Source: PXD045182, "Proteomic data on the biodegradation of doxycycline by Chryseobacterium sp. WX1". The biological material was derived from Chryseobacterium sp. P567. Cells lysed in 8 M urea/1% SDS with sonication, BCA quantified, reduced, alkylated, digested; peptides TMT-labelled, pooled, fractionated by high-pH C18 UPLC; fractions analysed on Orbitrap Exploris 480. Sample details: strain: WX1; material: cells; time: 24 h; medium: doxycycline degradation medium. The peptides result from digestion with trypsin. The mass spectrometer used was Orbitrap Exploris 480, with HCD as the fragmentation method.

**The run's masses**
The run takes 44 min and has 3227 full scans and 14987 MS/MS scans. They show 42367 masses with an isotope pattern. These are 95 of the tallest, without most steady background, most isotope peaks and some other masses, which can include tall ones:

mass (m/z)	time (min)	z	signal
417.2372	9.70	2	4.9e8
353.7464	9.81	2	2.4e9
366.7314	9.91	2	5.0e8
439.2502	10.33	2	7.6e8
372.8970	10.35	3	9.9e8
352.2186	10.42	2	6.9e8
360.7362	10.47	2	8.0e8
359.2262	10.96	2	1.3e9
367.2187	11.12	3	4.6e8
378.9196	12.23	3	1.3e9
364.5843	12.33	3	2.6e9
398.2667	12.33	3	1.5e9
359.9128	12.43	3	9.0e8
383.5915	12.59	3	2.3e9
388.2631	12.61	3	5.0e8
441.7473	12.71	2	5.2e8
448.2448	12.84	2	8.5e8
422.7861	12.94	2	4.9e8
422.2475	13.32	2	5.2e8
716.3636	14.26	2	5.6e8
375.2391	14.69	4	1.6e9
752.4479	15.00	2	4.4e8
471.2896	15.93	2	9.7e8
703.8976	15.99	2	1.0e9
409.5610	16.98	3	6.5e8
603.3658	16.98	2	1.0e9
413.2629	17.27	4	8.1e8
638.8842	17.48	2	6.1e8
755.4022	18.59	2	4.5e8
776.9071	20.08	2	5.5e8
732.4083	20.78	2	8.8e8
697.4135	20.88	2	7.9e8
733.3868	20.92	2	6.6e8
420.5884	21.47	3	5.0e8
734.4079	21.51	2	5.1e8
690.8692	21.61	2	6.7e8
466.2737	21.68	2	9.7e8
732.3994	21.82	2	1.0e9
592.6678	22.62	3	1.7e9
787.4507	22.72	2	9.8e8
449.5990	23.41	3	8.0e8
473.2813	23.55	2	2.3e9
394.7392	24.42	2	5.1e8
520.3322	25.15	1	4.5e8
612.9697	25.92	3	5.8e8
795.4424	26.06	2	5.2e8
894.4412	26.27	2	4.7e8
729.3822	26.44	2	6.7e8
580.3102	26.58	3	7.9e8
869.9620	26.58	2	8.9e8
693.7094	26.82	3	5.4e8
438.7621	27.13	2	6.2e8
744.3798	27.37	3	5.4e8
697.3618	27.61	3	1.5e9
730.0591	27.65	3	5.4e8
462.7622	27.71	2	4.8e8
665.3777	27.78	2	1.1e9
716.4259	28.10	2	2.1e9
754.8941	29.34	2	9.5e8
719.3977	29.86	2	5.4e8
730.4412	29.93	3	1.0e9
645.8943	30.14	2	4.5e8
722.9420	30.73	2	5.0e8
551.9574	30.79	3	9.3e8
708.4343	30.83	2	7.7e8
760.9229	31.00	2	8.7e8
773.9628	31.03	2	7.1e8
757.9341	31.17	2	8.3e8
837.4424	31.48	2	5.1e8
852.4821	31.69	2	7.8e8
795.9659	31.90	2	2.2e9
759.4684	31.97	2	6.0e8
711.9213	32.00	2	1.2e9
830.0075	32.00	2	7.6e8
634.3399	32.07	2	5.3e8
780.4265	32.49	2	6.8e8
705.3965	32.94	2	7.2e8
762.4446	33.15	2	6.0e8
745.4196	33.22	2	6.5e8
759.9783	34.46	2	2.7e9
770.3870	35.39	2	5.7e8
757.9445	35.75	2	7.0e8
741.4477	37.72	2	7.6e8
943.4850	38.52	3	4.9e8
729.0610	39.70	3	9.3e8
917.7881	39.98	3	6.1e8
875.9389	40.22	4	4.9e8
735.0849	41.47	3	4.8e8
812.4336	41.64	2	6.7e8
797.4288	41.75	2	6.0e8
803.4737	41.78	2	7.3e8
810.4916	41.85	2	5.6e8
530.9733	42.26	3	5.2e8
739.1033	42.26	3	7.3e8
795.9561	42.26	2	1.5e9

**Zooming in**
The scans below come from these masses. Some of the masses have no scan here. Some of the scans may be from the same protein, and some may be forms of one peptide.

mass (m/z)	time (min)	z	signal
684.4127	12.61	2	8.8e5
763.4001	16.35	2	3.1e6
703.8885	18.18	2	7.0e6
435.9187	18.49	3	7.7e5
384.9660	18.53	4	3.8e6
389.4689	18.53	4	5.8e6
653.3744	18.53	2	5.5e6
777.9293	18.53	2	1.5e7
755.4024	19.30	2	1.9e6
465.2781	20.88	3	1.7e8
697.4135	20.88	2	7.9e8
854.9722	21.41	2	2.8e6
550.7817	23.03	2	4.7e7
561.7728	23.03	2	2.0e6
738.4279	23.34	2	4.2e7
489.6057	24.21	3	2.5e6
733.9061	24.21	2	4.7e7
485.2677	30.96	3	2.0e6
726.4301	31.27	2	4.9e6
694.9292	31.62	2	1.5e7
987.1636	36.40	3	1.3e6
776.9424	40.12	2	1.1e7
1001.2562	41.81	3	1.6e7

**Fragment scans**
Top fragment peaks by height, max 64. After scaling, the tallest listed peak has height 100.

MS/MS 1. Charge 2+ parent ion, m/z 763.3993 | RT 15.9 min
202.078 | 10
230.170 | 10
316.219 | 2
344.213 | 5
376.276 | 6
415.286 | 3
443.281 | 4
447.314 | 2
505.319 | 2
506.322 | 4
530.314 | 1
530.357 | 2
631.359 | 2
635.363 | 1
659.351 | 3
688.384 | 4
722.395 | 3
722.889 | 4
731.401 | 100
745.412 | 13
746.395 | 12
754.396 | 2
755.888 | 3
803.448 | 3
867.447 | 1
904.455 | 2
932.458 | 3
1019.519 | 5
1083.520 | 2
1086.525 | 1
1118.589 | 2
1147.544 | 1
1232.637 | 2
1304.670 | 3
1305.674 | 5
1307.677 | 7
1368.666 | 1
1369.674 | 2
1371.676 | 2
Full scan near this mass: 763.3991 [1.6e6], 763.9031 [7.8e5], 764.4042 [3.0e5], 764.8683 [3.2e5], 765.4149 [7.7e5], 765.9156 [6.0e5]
Fragment assignments:
ion	m/z
precursor-CH4SO++	731.401
intact tag	230.170
y1	376.276
b1	344.213
y8-CH4SO	1019.519
b2	443.281
a2	415.286
y6-CH4SO	803.448
b7	932.458
b4	659.351
y9-CH4SO	1118.589
a1	316.219
precursor-H2O++	754.396
y2	447.314
a7	904.455
y8	1083.520
a4	631.359
b3	530.314
b9-CH4SO	1086.525
y6	867.447
Putative IDs:
  [TMT6plex]-NVSEGSEM[Oxidation]AK[TMT6plex] [good, 90%]
Protein: PDZ domain-containing protein (EU348_12490, A0A411DNM0, Chryseobacterium indologenes)

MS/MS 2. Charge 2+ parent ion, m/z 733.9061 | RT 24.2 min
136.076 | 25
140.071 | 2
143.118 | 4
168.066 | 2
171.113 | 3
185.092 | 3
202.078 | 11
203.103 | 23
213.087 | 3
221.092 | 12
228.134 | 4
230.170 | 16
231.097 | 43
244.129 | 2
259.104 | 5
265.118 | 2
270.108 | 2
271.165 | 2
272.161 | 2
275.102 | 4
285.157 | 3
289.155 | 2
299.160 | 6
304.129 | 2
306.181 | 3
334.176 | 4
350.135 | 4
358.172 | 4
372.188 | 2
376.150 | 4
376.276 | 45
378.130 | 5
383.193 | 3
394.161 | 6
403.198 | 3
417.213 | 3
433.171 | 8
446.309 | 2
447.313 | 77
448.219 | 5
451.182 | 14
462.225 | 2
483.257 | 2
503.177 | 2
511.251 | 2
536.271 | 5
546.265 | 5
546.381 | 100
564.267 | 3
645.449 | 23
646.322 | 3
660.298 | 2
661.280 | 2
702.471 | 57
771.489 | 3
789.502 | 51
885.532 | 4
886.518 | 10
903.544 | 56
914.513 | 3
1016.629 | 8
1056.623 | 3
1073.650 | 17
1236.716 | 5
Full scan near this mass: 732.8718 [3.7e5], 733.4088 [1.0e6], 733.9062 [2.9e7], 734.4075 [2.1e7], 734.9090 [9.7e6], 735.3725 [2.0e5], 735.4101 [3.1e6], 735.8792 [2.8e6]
Fragment assignments:
ion	m/z
y3	546.381
y2	447.313
y5	702.471
y7	903.544
y6	789.502
y1	376.276
b2	231.097
Y immonium	136.076
a2	203.103
y4	645.449
y9	1073.650
intact tag	230.170
b4	451.182
YG internal	221.092
y7-NH3	886.518
y8	1016.629
b4-H2O	433.171
b3	394.161
y10	1236.716
a5	536.271
NSG internal	259.104
YGLN internal	448.219
YGL internal	334.176
NSGV internal	358.172
y7-H2O	885.532
LN internal	228.134
b3-H2O	376.150
GL-CO internal	143.118
EYG internal	350.135
y6-H2O	771.489
b2-H2O	213.087
GL internal	171.113
y9-NH3	1056.623
b5	564.267
GLN internal	285.157
b6-NH3	661.280
b6-H2O	660.298
SGV internal	244.129
GLNS internal	372.188
Putative IDs:
  TEYGLNSGVVAK[TMT6plex] [firm, 99%]
Protein: PDZ domain-containing protein (EU348_12490, A0A411DNM0, Chryseobacterium indologenes)

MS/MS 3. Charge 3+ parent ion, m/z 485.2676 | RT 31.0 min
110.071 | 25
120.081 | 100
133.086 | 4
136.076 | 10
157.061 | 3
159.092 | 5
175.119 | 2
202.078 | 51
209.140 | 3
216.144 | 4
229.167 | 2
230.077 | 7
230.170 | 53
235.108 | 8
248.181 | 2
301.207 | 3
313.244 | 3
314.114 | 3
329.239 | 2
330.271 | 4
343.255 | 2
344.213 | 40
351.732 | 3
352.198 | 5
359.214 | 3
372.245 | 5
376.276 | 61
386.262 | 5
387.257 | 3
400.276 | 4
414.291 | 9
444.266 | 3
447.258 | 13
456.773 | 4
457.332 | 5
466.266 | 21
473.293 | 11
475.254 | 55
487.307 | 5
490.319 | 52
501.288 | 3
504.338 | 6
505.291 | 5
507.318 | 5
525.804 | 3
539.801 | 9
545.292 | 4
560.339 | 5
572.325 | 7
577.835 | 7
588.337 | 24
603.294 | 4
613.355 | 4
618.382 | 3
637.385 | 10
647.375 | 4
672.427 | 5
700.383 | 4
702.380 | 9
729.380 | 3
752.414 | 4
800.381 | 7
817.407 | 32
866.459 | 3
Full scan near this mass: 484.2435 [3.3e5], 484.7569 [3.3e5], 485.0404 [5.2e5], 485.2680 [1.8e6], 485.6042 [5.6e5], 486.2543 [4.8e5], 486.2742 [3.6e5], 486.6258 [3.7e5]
Fragment assignments:
ion	m/z
F immonium	120.081
y1	376.276
b2	475.254
intact tag	230.170
y2	490.319
b1	344.213
b5	817.407
b3	588.337
a2	447.258
y2-NH3	473.293
y3	637.385
b4	702.380
ND internal	230.077
b5-NH3	800.381
a3	560.339
y4	752.414
y5	866.459
Putative IDs:
  [TMT6plex]-NMLNDFNK[TMT6plex] [fair, 65%]
  [TMT6plex]-NMINDFNK[TMT6plex] [speculative, 35%]
These differ only by I and L, which have the same mass.
Protein: Glycosyl hydrolase (EU348_21400, A0A411DT65, Chryseobacterium indologenes)

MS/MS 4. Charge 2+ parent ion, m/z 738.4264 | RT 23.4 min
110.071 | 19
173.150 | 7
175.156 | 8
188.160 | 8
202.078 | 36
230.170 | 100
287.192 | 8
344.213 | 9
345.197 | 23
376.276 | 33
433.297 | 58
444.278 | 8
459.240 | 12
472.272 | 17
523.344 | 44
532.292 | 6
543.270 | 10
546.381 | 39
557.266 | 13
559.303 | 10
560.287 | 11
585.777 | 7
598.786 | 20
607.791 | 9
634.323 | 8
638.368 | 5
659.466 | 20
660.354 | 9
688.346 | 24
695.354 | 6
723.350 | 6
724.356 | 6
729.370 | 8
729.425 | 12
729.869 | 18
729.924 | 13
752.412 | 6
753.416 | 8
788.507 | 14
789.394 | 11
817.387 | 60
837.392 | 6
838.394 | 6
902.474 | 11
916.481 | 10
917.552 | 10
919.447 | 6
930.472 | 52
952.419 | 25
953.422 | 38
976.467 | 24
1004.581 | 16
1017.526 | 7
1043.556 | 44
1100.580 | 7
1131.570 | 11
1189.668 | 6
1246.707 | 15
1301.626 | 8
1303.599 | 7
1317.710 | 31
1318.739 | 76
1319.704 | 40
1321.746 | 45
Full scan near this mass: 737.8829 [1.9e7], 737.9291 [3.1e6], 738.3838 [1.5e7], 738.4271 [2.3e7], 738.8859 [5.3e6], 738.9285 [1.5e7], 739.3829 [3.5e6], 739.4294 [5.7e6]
Fragment assignments:
ion	m/z
intact tag	230.170
b6	817.387
y2	433.297
b7	930.472
b8	1043.556
y3	546.381
y1	376.276
b5	688.346
y4	659.466
b3	472.272
y7	1004.581
y5	788.507
precursor-H2O++ M+1	729.924
precursor-H2O++	729.425
a7	902.474
a6	789.394
y6	917.552
b4	559.303
b2	344.213
a5	660.354
a3	444.278
b1	287.192
b9	1100.580
y9	1189.668
Putative IDs:
  [TMT6plex]-GGQSEEIIGK[TMT6plex] [firm, 99%]
Protein: Aldo/keto reductase (EU348_07735, A0A411DL45, Chryseobacterium indologenes)
Likely also present: [TMT6plex]-DNTYNDFK[TMT6plex]/2 at m/z 737.88, with b2 459.240, y2 523.344, b3 560.287, y3 638.368, b4 723.350, y4 752.412, b5 837.392, b6 952.419

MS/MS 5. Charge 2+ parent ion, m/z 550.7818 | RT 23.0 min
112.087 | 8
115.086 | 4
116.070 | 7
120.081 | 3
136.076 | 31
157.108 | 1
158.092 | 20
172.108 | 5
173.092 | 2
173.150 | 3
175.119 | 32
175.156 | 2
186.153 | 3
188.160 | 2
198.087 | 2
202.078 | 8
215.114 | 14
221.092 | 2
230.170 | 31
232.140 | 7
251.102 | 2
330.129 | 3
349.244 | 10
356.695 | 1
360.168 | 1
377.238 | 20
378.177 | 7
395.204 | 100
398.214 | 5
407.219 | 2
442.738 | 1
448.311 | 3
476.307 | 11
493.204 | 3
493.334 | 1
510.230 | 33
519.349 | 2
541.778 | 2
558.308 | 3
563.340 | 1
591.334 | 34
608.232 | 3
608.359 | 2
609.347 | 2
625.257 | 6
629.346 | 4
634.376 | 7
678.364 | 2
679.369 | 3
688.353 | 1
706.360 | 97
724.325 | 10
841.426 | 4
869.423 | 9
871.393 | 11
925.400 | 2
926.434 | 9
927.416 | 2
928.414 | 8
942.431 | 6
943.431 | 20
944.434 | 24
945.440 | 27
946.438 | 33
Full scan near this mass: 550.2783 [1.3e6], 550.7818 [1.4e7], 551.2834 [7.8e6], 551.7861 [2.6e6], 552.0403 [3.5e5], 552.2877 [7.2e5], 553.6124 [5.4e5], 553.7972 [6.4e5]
Fragment assignments:
ion	m/z
y3	395.204
b4	706.360
b3	591.334
y4	510.230
y1	175.119
intact tag	230.170
Y immonium	136.076
y1-NH3	158.092
b1	377.238
y2-NH3	215.114
b2	476.307
a1	349.244
y6	724.325
b5	869.423
R-NH3 immonium	112.087
y3-NH3	378.177
y2	232.140
y5	625.257
a5	841.426
a2	448.311
y4-NH3	493.204
F immonium	120.081
VDD internal	330.129
y5-NH3	608.232
precursor-H2O++	541.778
YG internal	221.092
a4	678.364
a3	563.340
y1-H2O	157.108
b4-H2O	688.353
Putative IDs:
  [TMT6plex]-FVDDYGR [firm, 99%]
Protein: PDZ domain-containing protein (EU348_12490, A0A411DNM0, Chryseobacterium indologenes)

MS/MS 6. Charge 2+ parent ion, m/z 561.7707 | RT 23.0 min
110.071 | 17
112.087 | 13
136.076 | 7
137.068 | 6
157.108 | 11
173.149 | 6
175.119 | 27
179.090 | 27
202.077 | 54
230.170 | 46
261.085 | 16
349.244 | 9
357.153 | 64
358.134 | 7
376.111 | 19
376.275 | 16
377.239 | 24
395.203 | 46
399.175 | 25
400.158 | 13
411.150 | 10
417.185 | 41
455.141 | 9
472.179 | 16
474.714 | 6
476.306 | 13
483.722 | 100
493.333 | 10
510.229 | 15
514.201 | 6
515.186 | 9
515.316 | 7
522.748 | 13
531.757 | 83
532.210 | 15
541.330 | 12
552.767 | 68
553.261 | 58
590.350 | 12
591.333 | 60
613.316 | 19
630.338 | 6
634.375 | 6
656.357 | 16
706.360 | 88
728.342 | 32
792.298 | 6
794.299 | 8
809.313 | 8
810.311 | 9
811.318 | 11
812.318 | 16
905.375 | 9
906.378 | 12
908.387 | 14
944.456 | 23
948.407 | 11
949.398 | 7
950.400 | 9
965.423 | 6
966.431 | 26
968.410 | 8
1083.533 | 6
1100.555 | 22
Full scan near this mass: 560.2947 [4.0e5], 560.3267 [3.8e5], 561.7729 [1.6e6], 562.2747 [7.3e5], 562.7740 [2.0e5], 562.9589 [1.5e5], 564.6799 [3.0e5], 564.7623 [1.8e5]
Against scan 5, the neutral mass is about 21.98 Da heavier. Shared peaks include that scan's b1, b2, b3, y1 and y3. Moved by the same mass: scan 5's b4 to 728.342, y4 to 532.210.
Fragment assignments:
ion	m/z
precursor-H2O++	552.767
b3	591.333
precursor-NH3++	553.261
y3	395.203
intact tag	230.170
b4	728.342
y1	175.119
b1	377.239
y4	532.210
R-NH3 immonium	112.087
b2	476.306
y1-H2O	157.108
a1	349.244
y4-NH3	515.186
Y immonium	136.076
y4-H2O	514.201
Putative IDs:
  [TMT6plex]-FVDDYGR with a sodium ion in place of a proton (+21.982 Da); the site is not settled [good, 90%]
Protein: PDZ domain-containing protein (EU348_12490, A0A411DNM0, Chryseobacterium indologenes)

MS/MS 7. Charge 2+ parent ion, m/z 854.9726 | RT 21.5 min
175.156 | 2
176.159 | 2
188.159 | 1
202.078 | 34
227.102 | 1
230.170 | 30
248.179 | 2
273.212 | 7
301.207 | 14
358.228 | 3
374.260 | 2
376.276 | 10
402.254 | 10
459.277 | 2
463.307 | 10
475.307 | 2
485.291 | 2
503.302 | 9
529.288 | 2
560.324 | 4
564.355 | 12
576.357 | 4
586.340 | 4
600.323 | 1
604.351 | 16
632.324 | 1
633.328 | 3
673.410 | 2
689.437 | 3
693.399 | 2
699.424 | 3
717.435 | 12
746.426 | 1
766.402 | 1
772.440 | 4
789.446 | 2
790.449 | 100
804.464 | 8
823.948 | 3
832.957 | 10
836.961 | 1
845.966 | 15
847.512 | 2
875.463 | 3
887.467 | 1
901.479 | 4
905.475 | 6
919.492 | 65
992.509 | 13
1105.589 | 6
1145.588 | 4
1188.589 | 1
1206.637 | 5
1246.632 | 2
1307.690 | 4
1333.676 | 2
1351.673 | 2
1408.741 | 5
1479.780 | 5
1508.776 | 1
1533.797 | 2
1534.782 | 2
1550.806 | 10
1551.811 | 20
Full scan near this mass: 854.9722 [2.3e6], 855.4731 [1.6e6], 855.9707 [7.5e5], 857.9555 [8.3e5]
Fragment assignments:
ion	m/z
y5	790.449
b7	919.492
intact tag	230.170
b4	604.351
precursor-H2O++	845.966
b1	301.207
y7	992.509
y3	564.355
b5	717.435
b2	402.254
y2	463.307
y1	376.276
b3	503.302
b6	804.464
a1	273.212
y6	905.475
y8	1105.589
y11	1408.741
y9	1206.637
b4-H2O	586.340
y10	1307.690
y5-H2O	772.440
b7-H2O	901.479
b9	1145.588
a4	576.357
b5-H2O	699.424
a5	689.437
a3	475.307
a2	374.260
b10	1246.632
b11	1333.676
y4	693.399
b3-H2O	485.291
PE internal	227.102
y6-H2O	887.467
Putative IDs:
  [TMT6plex]-ATTTLSDPETSK[TMT6plex] [firm, 99%]
Protein: a variant or close relative of Glycosyl hydrolase (EU348_21400, A0A411DT65, Chryseobacterium indologenes)

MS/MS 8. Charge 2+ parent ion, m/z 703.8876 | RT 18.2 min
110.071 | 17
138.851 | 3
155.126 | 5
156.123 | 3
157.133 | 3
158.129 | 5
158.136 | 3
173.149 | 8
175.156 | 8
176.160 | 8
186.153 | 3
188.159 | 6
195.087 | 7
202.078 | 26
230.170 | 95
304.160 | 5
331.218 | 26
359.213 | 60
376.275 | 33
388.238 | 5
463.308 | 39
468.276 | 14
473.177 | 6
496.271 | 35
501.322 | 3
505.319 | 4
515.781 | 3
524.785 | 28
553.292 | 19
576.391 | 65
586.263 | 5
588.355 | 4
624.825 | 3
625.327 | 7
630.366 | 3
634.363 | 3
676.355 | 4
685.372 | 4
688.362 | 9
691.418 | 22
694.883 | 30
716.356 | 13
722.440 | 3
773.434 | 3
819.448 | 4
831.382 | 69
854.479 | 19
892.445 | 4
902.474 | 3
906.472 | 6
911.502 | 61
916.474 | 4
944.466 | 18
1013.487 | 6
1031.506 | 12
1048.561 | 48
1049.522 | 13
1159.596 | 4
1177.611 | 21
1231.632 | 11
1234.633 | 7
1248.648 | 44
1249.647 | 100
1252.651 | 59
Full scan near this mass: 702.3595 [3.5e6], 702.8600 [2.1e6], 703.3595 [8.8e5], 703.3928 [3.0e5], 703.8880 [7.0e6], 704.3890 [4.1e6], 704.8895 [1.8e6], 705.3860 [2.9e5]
Fragment assignments:
ion	m/z
intact tag	230.170
b5	831.382
y3	576.391
y6	911.502
b1	359.213
y7	1048.561
y2	463.308
b2	496.271
y1	376.275
precursor-H2O++	694.883
y7++	524.785
a1	331.218
y4	691.418
y5	854.479
b3	553.292
b6	944.466
H immonium	110.071
a2	468.276
b4	716.356
b7	1031.506
a4	688.362
HG internal	195.087
HGYD internal	473.177
b7-H2O	1013.487
a6	916.474
y7-H2O++	515.781
Putative IDs:
  [TMT6plex]-EHGYDISK[TMT6plex] [firm, 99%]
Protein: Aldo/keto reductase (EU348_07735, A0A411DL45, Chryseobacterium indologenes)
Likely also present: [TMT6plex]-GTISGQEEK[TMT6plex]/2 at m/z 703.90, with b2 388.238, b3 501.322, y2 505.319, b4 588.355, y3 634.363, b6 773.434, b7 902.474, y6 906.472

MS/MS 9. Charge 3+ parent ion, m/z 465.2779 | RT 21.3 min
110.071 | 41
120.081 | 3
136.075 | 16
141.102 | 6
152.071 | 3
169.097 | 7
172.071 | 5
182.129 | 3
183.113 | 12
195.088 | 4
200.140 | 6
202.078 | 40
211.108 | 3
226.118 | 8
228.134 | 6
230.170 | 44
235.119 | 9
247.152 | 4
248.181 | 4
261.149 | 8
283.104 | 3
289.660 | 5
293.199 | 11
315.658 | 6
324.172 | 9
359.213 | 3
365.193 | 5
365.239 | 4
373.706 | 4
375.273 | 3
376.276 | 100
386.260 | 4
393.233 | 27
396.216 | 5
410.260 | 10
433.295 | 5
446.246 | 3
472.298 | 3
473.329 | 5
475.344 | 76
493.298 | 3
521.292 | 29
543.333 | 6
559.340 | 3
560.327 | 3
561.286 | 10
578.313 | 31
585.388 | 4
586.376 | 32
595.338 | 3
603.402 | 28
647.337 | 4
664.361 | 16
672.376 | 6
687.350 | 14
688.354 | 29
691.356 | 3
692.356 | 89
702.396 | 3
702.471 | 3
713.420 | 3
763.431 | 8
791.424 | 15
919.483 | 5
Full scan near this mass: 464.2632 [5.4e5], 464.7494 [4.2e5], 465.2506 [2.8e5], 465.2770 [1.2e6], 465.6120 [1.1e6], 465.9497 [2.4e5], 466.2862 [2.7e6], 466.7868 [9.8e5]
Fragment assignments:
ion	m/z
y1	376.276
b4	692.356
y2	475.344
intact tag	230.170
y3-NH3	586.376
b3	578.313
b2	521.292
y3	603.402
b1	393.233
Y immonium	136.075
a4	664.361
b5	791.424
b3-NH3	561.286
a5	763.431
VQ internal	228.134
VQ-CO internal	200.140
b6	919.483
GN internal	172.071
a1	365.239
y3-H2O	585.388
a2	493.298
y4	702.471
Putative IDs:
  [TMT6plex]-YQGNVQVK[TMT6plex] [firm, 99%]
Protein: PDZ domain-containing protein (EU348_12490, A0A411DNM0, Chryseobacterium indologenes)

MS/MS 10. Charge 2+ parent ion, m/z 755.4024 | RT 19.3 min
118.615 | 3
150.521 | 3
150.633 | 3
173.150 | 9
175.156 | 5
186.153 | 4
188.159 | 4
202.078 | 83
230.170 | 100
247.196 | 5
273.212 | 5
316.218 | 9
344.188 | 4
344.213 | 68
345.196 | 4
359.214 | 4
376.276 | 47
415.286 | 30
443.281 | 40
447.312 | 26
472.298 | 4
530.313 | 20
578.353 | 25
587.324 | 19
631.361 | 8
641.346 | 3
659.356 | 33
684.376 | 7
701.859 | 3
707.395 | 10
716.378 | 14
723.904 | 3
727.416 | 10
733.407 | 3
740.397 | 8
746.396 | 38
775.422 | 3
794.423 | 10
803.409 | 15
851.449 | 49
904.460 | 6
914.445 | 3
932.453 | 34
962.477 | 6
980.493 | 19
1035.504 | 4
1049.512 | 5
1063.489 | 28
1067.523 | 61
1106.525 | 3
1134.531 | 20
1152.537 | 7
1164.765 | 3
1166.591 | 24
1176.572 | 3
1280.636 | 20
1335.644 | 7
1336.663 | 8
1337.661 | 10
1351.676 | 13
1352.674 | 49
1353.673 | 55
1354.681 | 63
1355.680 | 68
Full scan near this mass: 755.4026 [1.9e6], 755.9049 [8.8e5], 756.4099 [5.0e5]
Relative to scan 1, the neutral mass is about 15.99 Da lighter. The peaks in common include scan 1's b1, b2, b3, b4, b7, y1 and y2. Moved by the same mass: that scan's y6 to 851.449, y8 to 1067.523.
Fragment assignments:
ion	m/z
intact tag	230.170
b1	344.213
y8	1067.523
y6	851.449
y1	376.276
b2	443.281
precursor-H2O++	746.396
b7	932.453
b4	659.356
a2	415.286
b8	1063.489
y2	447.312
y3	578.353
y9	1166.591
b9	1134.531
b3	530.313
y7	980.493
b6	803.409
b5	716.378
y5	794.423
y4	707.395
a1	316.218
a4	631.361
a7	904.460
y7-H2O	962.477
y8-H2O	1049.512
a8	1035.504
b7-H2O	914.445
b4-H2O	641.346
Putative IDs:
  [TMT6plex]-NVSEGSEMAK[TMT6plex] [firm, 99%]
Protein: PDZ domain-containing protein (EU348_12490, A0A411DNM0, Chryseobacterium indologenes)

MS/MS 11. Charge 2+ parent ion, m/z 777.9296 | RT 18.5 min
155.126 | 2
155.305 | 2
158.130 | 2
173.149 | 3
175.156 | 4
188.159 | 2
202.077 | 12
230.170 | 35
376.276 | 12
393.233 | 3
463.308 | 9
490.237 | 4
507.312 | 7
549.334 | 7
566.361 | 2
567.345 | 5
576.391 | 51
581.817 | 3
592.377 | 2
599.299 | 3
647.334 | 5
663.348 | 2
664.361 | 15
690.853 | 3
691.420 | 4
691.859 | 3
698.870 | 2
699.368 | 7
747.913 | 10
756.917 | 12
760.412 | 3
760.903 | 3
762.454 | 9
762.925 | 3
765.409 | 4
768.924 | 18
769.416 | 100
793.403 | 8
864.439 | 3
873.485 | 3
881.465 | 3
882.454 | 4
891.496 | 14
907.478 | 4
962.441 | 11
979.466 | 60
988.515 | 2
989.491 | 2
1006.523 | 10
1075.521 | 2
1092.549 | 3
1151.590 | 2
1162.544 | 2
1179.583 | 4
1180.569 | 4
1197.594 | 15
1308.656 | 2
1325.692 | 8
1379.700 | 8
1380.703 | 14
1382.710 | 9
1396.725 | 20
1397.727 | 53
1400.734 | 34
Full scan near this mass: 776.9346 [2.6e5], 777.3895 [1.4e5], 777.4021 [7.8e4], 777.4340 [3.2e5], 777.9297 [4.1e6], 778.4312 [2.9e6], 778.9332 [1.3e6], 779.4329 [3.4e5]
Fragment assignments:
ion	m/z
precursor-NH3++	769.416
b6	979.466
y3	576.391
intact tag	230.170
precursor-H2O++	768.924
b3	664.361
y6	891.496
y1	376.276
b6-NH3	962.441
y7	1006.523
y5	762.454
y2	463.308
b4	793.403
b2	549.334
b3-NH3	647.334
b8	1179.583
b6++	490.237
y4	691.420
a4	765.409
b7	1092.549
b5	864.439
y6-H2O	873.485
y8++	581.817
b1	393.233
a8	1151.590
y7-H2O	988.515
y7-NH3	989.491
b7-NH3	1075.521
Putative IDs:
  [TMT6plex]-YRDEADLSK[TMT6plex] [firm, 99%]
Protein: Aldo/keto reductase (EU348_07735, A0A411DL45, Chryseobacterium indologenes)

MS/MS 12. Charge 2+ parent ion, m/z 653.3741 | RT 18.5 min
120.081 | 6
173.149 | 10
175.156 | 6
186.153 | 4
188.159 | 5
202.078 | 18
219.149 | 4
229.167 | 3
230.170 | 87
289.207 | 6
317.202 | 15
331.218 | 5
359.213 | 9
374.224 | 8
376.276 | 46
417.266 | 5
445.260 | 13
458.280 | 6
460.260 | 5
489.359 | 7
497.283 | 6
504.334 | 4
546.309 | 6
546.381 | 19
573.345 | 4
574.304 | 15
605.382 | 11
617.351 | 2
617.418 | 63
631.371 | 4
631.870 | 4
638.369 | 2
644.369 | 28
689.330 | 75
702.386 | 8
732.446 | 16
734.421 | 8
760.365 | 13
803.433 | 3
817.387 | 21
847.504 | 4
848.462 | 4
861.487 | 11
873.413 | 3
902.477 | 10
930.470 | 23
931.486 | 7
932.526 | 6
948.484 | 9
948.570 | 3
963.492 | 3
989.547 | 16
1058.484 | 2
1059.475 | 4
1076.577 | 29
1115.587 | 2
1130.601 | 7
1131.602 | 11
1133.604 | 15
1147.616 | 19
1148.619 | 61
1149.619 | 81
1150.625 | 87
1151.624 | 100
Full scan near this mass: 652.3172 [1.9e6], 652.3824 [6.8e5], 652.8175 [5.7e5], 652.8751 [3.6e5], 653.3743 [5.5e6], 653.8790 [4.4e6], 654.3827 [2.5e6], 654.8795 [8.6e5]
Fragment assignments:
ion	m/z
intact tag	230.170
b5	689.330
y4	617.418
y1	376.276
precursor-H2O++	644.369
b8	930.470
b7	817.387
y3	546.381
y8	989.547
y5	732.446
b1	317.202
b4	574.304
b3	445.260
b6	760.365
y6	861.487
a8	902.477
b2	374.224
y2	489.359
y7	932.526
a1	289.207
a4	546.309
a3	417.266
Putative IDs:
  [TMT6plex]-SGAEDAGLK[TMT6plex] [firm, 99%]
Protein: PDZ domain-containing protein (EU348_12490, A0A411DNM0, Chryseobacterium indologenes)

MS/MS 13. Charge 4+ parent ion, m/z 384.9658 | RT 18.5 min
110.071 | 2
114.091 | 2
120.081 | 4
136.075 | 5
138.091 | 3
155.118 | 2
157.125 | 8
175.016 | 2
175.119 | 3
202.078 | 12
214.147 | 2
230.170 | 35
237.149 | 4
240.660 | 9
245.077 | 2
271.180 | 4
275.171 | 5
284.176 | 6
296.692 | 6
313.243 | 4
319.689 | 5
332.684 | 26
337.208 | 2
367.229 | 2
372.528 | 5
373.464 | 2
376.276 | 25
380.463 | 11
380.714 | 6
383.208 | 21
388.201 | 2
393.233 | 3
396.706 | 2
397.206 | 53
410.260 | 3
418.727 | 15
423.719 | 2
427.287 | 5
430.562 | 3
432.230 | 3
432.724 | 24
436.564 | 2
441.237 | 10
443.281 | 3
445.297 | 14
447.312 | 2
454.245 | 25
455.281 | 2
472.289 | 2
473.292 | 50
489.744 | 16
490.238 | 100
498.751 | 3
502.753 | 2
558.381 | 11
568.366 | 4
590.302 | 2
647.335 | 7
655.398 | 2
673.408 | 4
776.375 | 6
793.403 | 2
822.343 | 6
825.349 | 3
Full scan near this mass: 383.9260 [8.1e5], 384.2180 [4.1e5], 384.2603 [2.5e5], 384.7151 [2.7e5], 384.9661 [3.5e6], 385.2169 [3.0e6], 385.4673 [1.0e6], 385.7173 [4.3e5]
Against scan 11, this peptide measures about 18.01 Da lighter. Recurring here: scan 11's b1, b4, b6++ and y1. Moved by the same mass: scan 11's y2 to 445.297, y3 to 558.381, y4 to 673.408.
Fragment assignments:
ion	m/z
b6++	490.238
b4++	397.206
intact tag	230.170
b3++	332.684
y1	376.276
b5++	432.724
y2	445.297
y3	558.381
precursor-H2O++++	380.463
b3-NH3	647.335
b4-NH3	776.375
precursor-H2O++++ M+1	380.714
b2++	275.171
Y immonium	136.075
y2-H2O	427.287
y4	673.408
y3-NH3++	271.180
b1	393.233
DE internal	245.077
y2-H2O++	214.147
y4-H2O	655.398
y4++	337.208
b4-H2O++	388.201
b5-H2O++	423.719
b4	793.403
Putative IDs:
  [TMT6plex]-YRDEADLS[Dehydrated]K[TMT6plex] [good, 90%]
Protein: Aldo/keto reductase (EU348_07735, A0A411DL45, Chryseobacterium indologenes)

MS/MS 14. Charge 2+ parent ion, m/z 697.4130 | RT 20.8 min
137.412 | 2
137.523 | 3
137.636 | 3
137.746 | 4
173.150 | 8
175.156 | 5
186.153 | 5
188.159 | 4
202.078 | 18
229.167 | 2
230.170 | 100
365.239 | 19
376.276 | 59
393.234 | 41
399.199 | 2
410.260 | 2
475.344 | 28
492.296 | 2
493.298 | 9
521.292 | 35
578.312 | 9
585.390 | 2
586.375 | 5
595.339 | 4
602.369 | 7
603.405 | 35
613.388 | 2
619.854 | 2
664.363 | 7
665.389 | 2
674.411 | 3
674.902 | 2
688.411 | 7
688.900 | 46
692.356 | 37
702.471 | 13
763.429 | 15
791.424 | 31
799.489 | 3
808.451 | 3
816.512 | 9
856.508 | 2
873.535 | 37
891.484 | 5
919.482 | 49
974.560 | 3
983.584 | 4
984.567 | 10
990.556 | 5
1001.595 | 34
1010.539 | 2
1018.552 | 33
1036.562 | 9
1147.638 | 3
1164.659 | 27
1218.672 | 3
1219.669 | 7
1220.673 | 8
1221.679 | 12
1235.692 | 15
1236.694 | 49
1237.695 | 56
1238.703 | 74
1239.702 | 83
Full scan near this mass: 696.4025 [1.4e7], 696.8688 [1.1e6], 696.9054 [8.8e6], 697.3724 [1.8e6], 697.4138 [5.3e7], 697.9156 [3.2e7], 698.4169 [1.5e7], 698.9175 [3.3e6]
The same neutral mass as scan 9, at another charge. Recurring here: that scan's b3, b4, b5, b6, y1, y2, y3 and y4.
Fragment assignments:
ion	m/z
intact tag	230.170
y1	376.276
b6	919.482
precursor-NH3++	688.900
b1	393.234
b4	692.356
y6	873.535
b2	521.292
y3	603.405
y7	1001.595
b7	1018.552
b5	791.424
y2	475.344
a1	365.239
a5	763.429
y4	702.471
y7-NH3	984.567
b3	578.312
y5	816.512
a2	493.298
precursor-H2O++	688.411
a4	664.363
a6	891.484
y3-NH3	586.375
a7	990.556
y5-NH3	799.489
y6-NH3	856.508
QGNV internal	399.199
y3-H2O	585.390
Putative IDs:
  [TMT6plex]-YQGNVQVK[TMT6plex] [firm, 99%]
Protein: PDZ domain-containing protein (EU348_12490, A0A411DNM0, Chryseobacterium indologenes)

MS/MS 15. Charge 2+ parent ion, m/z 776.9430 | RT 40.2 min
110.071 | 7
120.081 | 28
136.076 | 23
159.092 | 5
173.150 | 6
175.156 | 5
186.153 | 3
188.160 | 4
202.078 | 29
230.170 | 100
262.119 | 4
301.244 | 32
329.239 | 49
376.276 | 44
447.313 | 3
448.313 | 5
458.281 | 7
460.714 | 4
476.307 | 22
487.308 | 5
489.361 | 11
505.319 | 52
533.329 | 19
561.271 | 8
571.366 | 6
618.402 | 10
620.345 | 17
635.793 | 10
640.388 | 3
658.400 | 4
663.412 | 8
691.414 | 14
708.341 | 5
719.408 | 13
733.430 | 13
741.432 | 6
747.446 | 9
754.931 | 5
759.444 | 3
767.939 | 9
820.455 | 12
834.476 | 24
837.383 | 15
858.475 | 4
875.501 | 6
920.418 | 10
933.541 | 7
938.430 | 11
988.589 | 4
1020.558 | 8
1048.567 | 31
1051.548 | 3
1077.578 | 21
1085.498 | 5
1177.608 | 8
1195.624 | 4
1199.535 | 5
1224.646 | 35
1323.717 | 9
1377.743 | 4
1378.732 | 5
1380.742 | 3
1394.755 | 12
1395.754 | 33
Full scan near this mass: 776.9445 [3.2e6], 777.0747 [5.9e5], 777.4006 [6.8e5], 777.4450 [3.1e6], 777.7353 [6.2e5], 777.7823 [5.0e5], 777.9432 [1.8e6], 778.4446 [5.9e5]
Fragment assignments:
ion	m/z
intact tag	230.170
y2	505.319
b1	329.239
y1	376.276
y8	1224.646
a1	301.244
b7	1048.567
F immonium	120.081
y5	834.476
b2	476.307
y7	1077.578
b3	533.329
y3	620.345
a4	691.414
b4	719.408
y4	733.430
b5	820.455
precursor-H2O++	767.939
y6	1020.558
b8	1177.608
b6	933.541
y2-H2O	487.308
W immonium	159.092
a2	448.313
Putative IDs:
  [TMT6plex]-VFGWTLDEK[TMT6plex] [firm, 99%]
Protein: Aldo/keto reductase (EU348_07735, A0A411DL45, Chryseobacterium indologenes)

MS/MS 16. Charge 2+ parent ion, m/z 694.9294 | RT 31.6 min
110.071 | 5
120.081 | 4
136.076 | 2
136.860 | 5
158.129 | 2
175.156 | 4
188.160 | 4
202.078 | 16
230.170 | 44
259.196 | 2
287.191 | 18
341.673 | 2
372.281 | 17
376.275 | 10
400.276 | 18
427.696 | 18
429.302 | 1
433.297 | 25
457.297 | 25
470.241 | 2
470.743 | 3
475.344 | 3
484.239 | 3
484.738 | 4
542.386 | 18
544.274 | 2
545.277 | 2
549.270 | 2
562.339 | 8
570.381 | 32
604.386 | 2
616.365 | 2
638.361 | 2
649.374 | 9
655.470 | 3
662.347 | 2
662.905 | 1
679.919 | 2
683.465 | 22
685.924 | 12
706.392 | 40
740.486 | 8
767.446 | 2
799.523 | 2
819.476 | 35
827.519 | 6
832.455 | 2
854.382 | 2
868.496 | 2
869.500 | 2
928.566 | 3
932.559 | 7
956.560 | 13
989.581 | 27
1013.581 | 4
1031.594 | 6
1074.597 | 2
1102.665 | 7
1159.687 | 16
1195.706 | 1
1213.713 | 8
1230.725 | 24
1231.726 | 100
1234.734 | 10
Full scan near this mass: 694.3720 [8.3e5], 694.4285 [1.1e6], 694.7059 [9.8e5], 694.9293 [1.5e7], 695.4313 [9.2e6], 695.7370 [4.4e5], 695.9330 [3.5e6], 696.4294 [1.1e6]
Fragment assignments:
ion	m/z
intact tag	230.170
y5	706.392
y6	819.476
b4	570.381
y8	989.581
b3	457.297
y2	433.297
b5	683.465
a4	542.386
b1	287.191
b2	400.276
a2	372.281
b8	956.560
precursor-H2O++	685.924
y1	376.275
y4	649.374
y3	562.339
b6	740.486
y7	932.559
y9	1102.665
b7	827.519
b9	1013.581
a8	928.566
a5	655.470
a1	259.196
a7	799.523
a3	429.302
Putative IDs:
  [TMT6plex]-GIGILGSQ[Deamidated]GK[TMT6plex] [firm, 99%]
Protein: PDZ domain-containing protein (EU348_12490, A0A411DNM0, Chryseobacterium indologenes)

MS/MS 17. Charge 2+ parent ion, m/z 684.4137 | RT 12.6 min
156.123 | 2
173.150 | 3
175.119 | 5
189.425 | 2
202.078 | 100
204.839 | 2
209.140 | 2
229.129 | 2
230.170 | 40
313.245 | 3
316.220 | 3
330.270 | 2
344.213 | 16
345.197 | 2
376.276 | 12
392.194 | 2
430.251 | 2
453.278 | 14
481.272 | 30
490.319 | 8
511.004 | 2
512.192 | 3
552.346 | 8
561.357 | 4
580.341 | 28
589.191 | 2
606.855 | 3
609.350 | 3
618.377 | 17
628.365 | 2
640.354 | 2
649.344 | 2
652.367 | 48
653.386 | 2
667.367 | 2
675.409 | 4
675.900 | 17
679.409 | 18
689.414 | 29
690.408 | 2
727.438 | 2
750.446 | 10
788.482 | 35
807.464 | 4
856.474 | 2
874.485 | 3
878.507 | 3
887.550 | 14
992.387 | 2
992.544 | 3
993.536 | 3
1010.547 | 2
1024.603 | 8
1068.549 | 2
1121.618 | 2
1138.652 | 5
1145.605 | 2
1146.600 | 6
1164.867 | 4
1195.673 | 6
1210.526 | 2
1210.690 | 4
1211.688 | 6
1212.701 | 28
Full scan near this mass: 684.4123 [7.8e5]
Fragment assignments:
ion	m/z
intact tag	230.170
y6	788.482
b2	481.272
y5	689.414
b3	580.341
b4	679.409
y4	618.377
precursor-NH3++	675.900
b1	344.213
a2	453.278
y7	887.550
y1	376.276
b5	750.446
y8	1024.603
y2	490.319
a3	552.346
precursor-H2O++	675.409
b6	807.464
y3	561.357
b7	878.507
b8	992.544
a1	316.220
Putative IDs:
  [TMT6plex]-NHVVAGANK[TMT6plex] [firm, 99%]
Protein: PDZ domain-containing protein (EU348_12490, A0A411DNM0, Chryseobacterium indologenes)

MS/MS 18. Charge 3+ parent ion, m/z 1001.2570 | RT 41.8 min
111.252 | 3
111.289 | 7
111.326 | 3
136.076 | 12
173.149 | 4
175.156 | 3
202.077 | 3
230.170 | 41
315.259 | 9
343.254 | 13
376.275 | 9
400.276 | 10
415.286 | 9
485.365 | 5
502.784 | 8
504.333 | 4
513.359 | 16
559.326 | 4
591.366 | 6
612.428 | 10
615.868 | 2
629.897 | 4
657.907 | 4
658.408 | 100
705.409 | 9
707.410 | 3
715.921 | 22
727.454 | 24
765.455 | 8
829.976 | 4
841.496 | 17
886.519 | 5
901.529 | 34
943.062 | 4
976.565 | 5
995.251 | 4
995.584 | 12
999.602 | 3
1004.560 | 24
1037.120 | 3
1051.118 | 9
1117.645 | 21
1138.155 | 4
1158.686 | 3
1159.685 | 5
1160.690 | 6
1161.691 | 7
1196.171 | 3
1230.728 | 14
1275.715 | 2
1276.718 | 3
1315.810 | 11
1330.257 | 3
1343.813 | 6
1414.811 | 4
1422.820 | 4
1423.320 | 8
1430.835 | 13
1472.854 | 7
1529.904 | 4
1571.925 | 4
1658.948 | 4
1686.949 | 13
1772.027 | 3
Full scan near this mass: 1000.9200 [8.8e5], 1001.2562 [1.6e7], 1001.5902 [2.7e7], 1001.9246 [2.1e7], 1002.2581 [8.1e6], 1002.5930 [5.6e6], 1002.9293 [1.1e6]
Fragment assignments:
ion	m/z
y8++	658.408
intact tag	230.170
y6	901.529
b7	1004.560
b5	727.454
y9++	715.921
b8	1117.645
b6	841.496
b3	513.359
b9	1230.728
y9	1430.835
b13	1686.949
b1	343.254
Y immonium	136.076
precursor-NH3+++	995.584
y8	1315.810
b4	612.428
b2	400.276
a1	315.259
y4	705.409
y1	376.275
b15++	1051.118
GK[TMT6plex] internal	415.286
y10++	765.455
b11	1472.854
b10	1343.813
y3	591.366
a3	485.365
y12++	886.519
a7	976.565
y11++	829.976
y10	1529.904
precursor-H2O+++	995.251
y13++	943.062
y7++	629.897
b12	1571.925
y2	504.333
y11	1658.948
y16++	1138.155
y9-NH3++	707.410
y20++	1330.257
y12	1772.027
y14++	999.602
Putative IDs:
  [TMT6plex]-IGIVDNYIIIEVN[Deamidated]GK[TMT6plex]PVNSQK[TMT6plex] [firm, 99%]
Protein: PDZ domain-containing protein (EU348_12490, A0A411DNM0, Chryseobacterium indologenes)

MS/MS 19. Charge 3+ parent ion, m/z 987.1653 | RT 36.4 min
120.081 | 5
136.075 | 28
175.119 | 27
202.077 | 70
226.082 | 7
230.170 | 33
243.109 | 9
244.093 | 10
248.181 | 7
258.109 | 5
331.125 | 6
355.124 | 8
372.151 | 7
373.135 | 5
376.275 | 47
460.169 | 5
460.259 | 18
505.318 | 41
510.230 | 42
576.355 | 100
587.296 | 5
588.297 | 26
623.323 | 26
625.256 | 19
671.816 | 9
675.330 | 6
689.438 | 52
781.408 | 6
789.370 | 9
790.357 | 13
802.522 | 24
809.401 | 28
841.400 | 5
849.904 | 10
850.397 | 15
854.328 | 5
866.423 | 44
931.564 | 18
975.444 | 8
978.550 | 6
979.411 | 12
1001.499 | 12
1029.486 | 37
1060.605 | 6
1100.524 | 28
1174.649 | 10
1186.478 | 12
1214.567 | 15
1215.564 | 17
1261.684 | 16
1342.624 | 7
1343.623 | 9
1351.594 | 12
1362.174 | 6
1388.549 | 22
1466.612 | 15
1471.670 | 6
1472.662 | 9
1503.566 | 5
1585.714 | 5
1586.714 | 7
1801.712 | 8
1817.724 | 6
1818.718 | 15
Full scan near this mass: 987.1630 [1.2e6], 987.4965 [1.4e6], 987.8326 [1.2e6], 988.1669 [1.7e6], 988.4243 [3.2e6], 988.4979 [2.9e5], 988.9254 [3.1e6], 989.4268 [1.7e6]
Fragment assignments:
ion	m/z
y3	576.355
y4	689.438
y1	376.275
b5	866.423
y2	505.318
b6	1029.486
intact tag	230.170
Y immonium	136.075
b7	1100.524
b4	809.401
b3	623.323
y5	802.522
y6	931.564
b2	460.259
b8 M+1	1215.564
y9	1261.684
b8	1214.567
y8	1174.649
EN internal	244.093
b10 M+1	1472.662
NQ internal	243.109
b9 M+1	1343.623
NEE-H2O internal	355.124
EN-H2O internal	226.082
b9	1342.624
NQE internal	372.151
b11 M+1	1586.714
y7	1060.605
SNE internal	331.125
b10	1471.670
a4	781.408
b11	1585.714
QE internal	258.109
NEE internal	373.135
SNEE internal	460.169
Putative IDs:
  [TMT6plex]-TEYWGYANQENLSNEELIAEK[TMT6plex] [firm, 99%]
Protein: Methionine synthase (metH, A0AAD0YYX7, Chryseobacterium indologenes)

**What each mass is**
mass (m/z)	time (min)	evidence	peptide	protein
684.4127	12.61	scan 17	[TMT6plex]-NHVVAGANK[TMT6plex]	PDZ domain-containing protein (A0A411DNM0)
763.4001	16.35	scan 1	[TMT6plex]-NVSEGSEM[Oxidation]AK[TMT6plex]	PDZ domain-containing protein (A0A411DNM0)
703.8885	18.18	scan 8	[TMT6plex]-EHGYDISK[TMT6plex]	Aldo/keto reductase (A0A411DL45)
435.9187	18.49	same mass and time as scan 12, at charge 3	[TMT6plex]-SGAEDAGLK[TMT6plex]	PDZ domain-containing protein (A0A411DNM0)
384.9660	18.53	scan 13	[TMT6plex]-YRDEADLS[Dehydrated]K[TMT6plex]	Aldo/keto reductase (A0A411DL45)
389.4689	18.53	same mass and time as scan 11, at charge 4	[TMT6plex]-YRDEADLSK[TMT6plex]	Aldo/keto reductase (A0A411DL45)
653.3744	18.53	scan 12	[TMT6plex]-SGAEDAGLK[TMT6plex]	PDZ domain-containing protein (A0A411DNM0)
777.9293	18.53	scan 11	[TMT6plex]-YRDEADLSK[TMT6plex]	Aldo/keto reductase (A0A411DL45)
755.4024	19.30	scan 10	[TMT6plex]-NVSEGSEMAK[TMT6plex]	PDZ domain-containing protein (A0A411DNM0)
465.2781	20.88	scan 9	[TMT6plex]-YQGNVQVK[TMT6plex]	PDZ domain-containing protein (A0A411DNM0)
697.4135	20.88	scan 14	[TMT6plex]-YQGNVQVK[TMT6plex]	PDZ domain-containing protein (A0A411DNM0)
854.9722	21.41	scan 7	[TMT6plex]-ATTTLSDPETSK[TMT6plex]	a variant or close relative of Glycosyl hydrolase (A0A411DT65)
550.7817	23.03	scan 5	[TMT6plex]-FVDDYGR	PDZ domain-containing protein (A0A411DNM0)
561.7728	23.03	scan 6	[TMT6plex]-FVDDYGR with a sodium ion in place of a proton (+21.982 Da); the site is not settled	PDZ domain-containing protein (A0A411DNM0)
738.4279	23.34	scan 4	[TMT6plex]-GGQSEEIIGK[TMT6plex]	Aldo/keto reductase (A0A411DL45)
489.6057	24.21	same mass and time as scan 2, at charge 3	TEYGLNSGVVAK[TMT6plex]	PDZ domain-containing protein (A0A411DNM0)
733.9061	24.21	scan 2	TEYGLNSGVVAK[TMT6plex]	PDZ domain-containing protein (A0A411DNM0)
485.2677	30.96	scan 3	[TMT6plex]-NMLNDFNK[TMT6plex] (I or L uncertain)	Glycosyl hydrolase (A0A411DT65)
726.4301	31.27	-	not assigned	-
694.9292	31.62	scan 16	[TMT6plex]-GIGILGSQ[Deamidated]GK[TMT6plex]	PDZ domain-containing protein (A0A411DNM0)
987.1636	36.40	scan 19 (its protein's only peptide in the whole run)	[TMT6plex]-TEYWGYANQENLSNEELIAEK[TMT6plex]	metH (rests on one peptide)
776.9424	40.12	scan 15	[TMT6plex]-VFGWTLDEK[TMT6plex]	Aldo/keto reductase (A0A411DL45)
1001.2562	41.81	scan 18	[TMT6plex]-IGIVDNYIIIEVN[Deamidated]GK[TMT6plex]PVNSQK[TMT6plex]	PDZ domain-containing protein (A0A411DNM0)

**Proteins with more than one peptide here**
- Scans 1, 2, 5, 6, 9, 10, 12, 14, 16, 17 and 18: 8 peptides of PDZ domain-containing protein (EU348_12490, A0A411DNM0, Chryseobacterium indologenes). These scans cover residues 137-145, 220-229, 343-351, 434-476 and 485-499 of its 508 residues.
- Scans 3 and 7: 2 peptides of Glycosyl hydrolase (EU348_21400, A0A411DT65, Chryseobacterium indologenes) or of its close relatives.
- Scans 4, 8, 11, 13 and 15: 4 peptides of Aldo/keto reductase (EU348_07735, A0A411DL45, Chryseobacterium indologenes). These scans cover residues 22-30, 61-70, 93-100 and 222-230 of its 314 residues.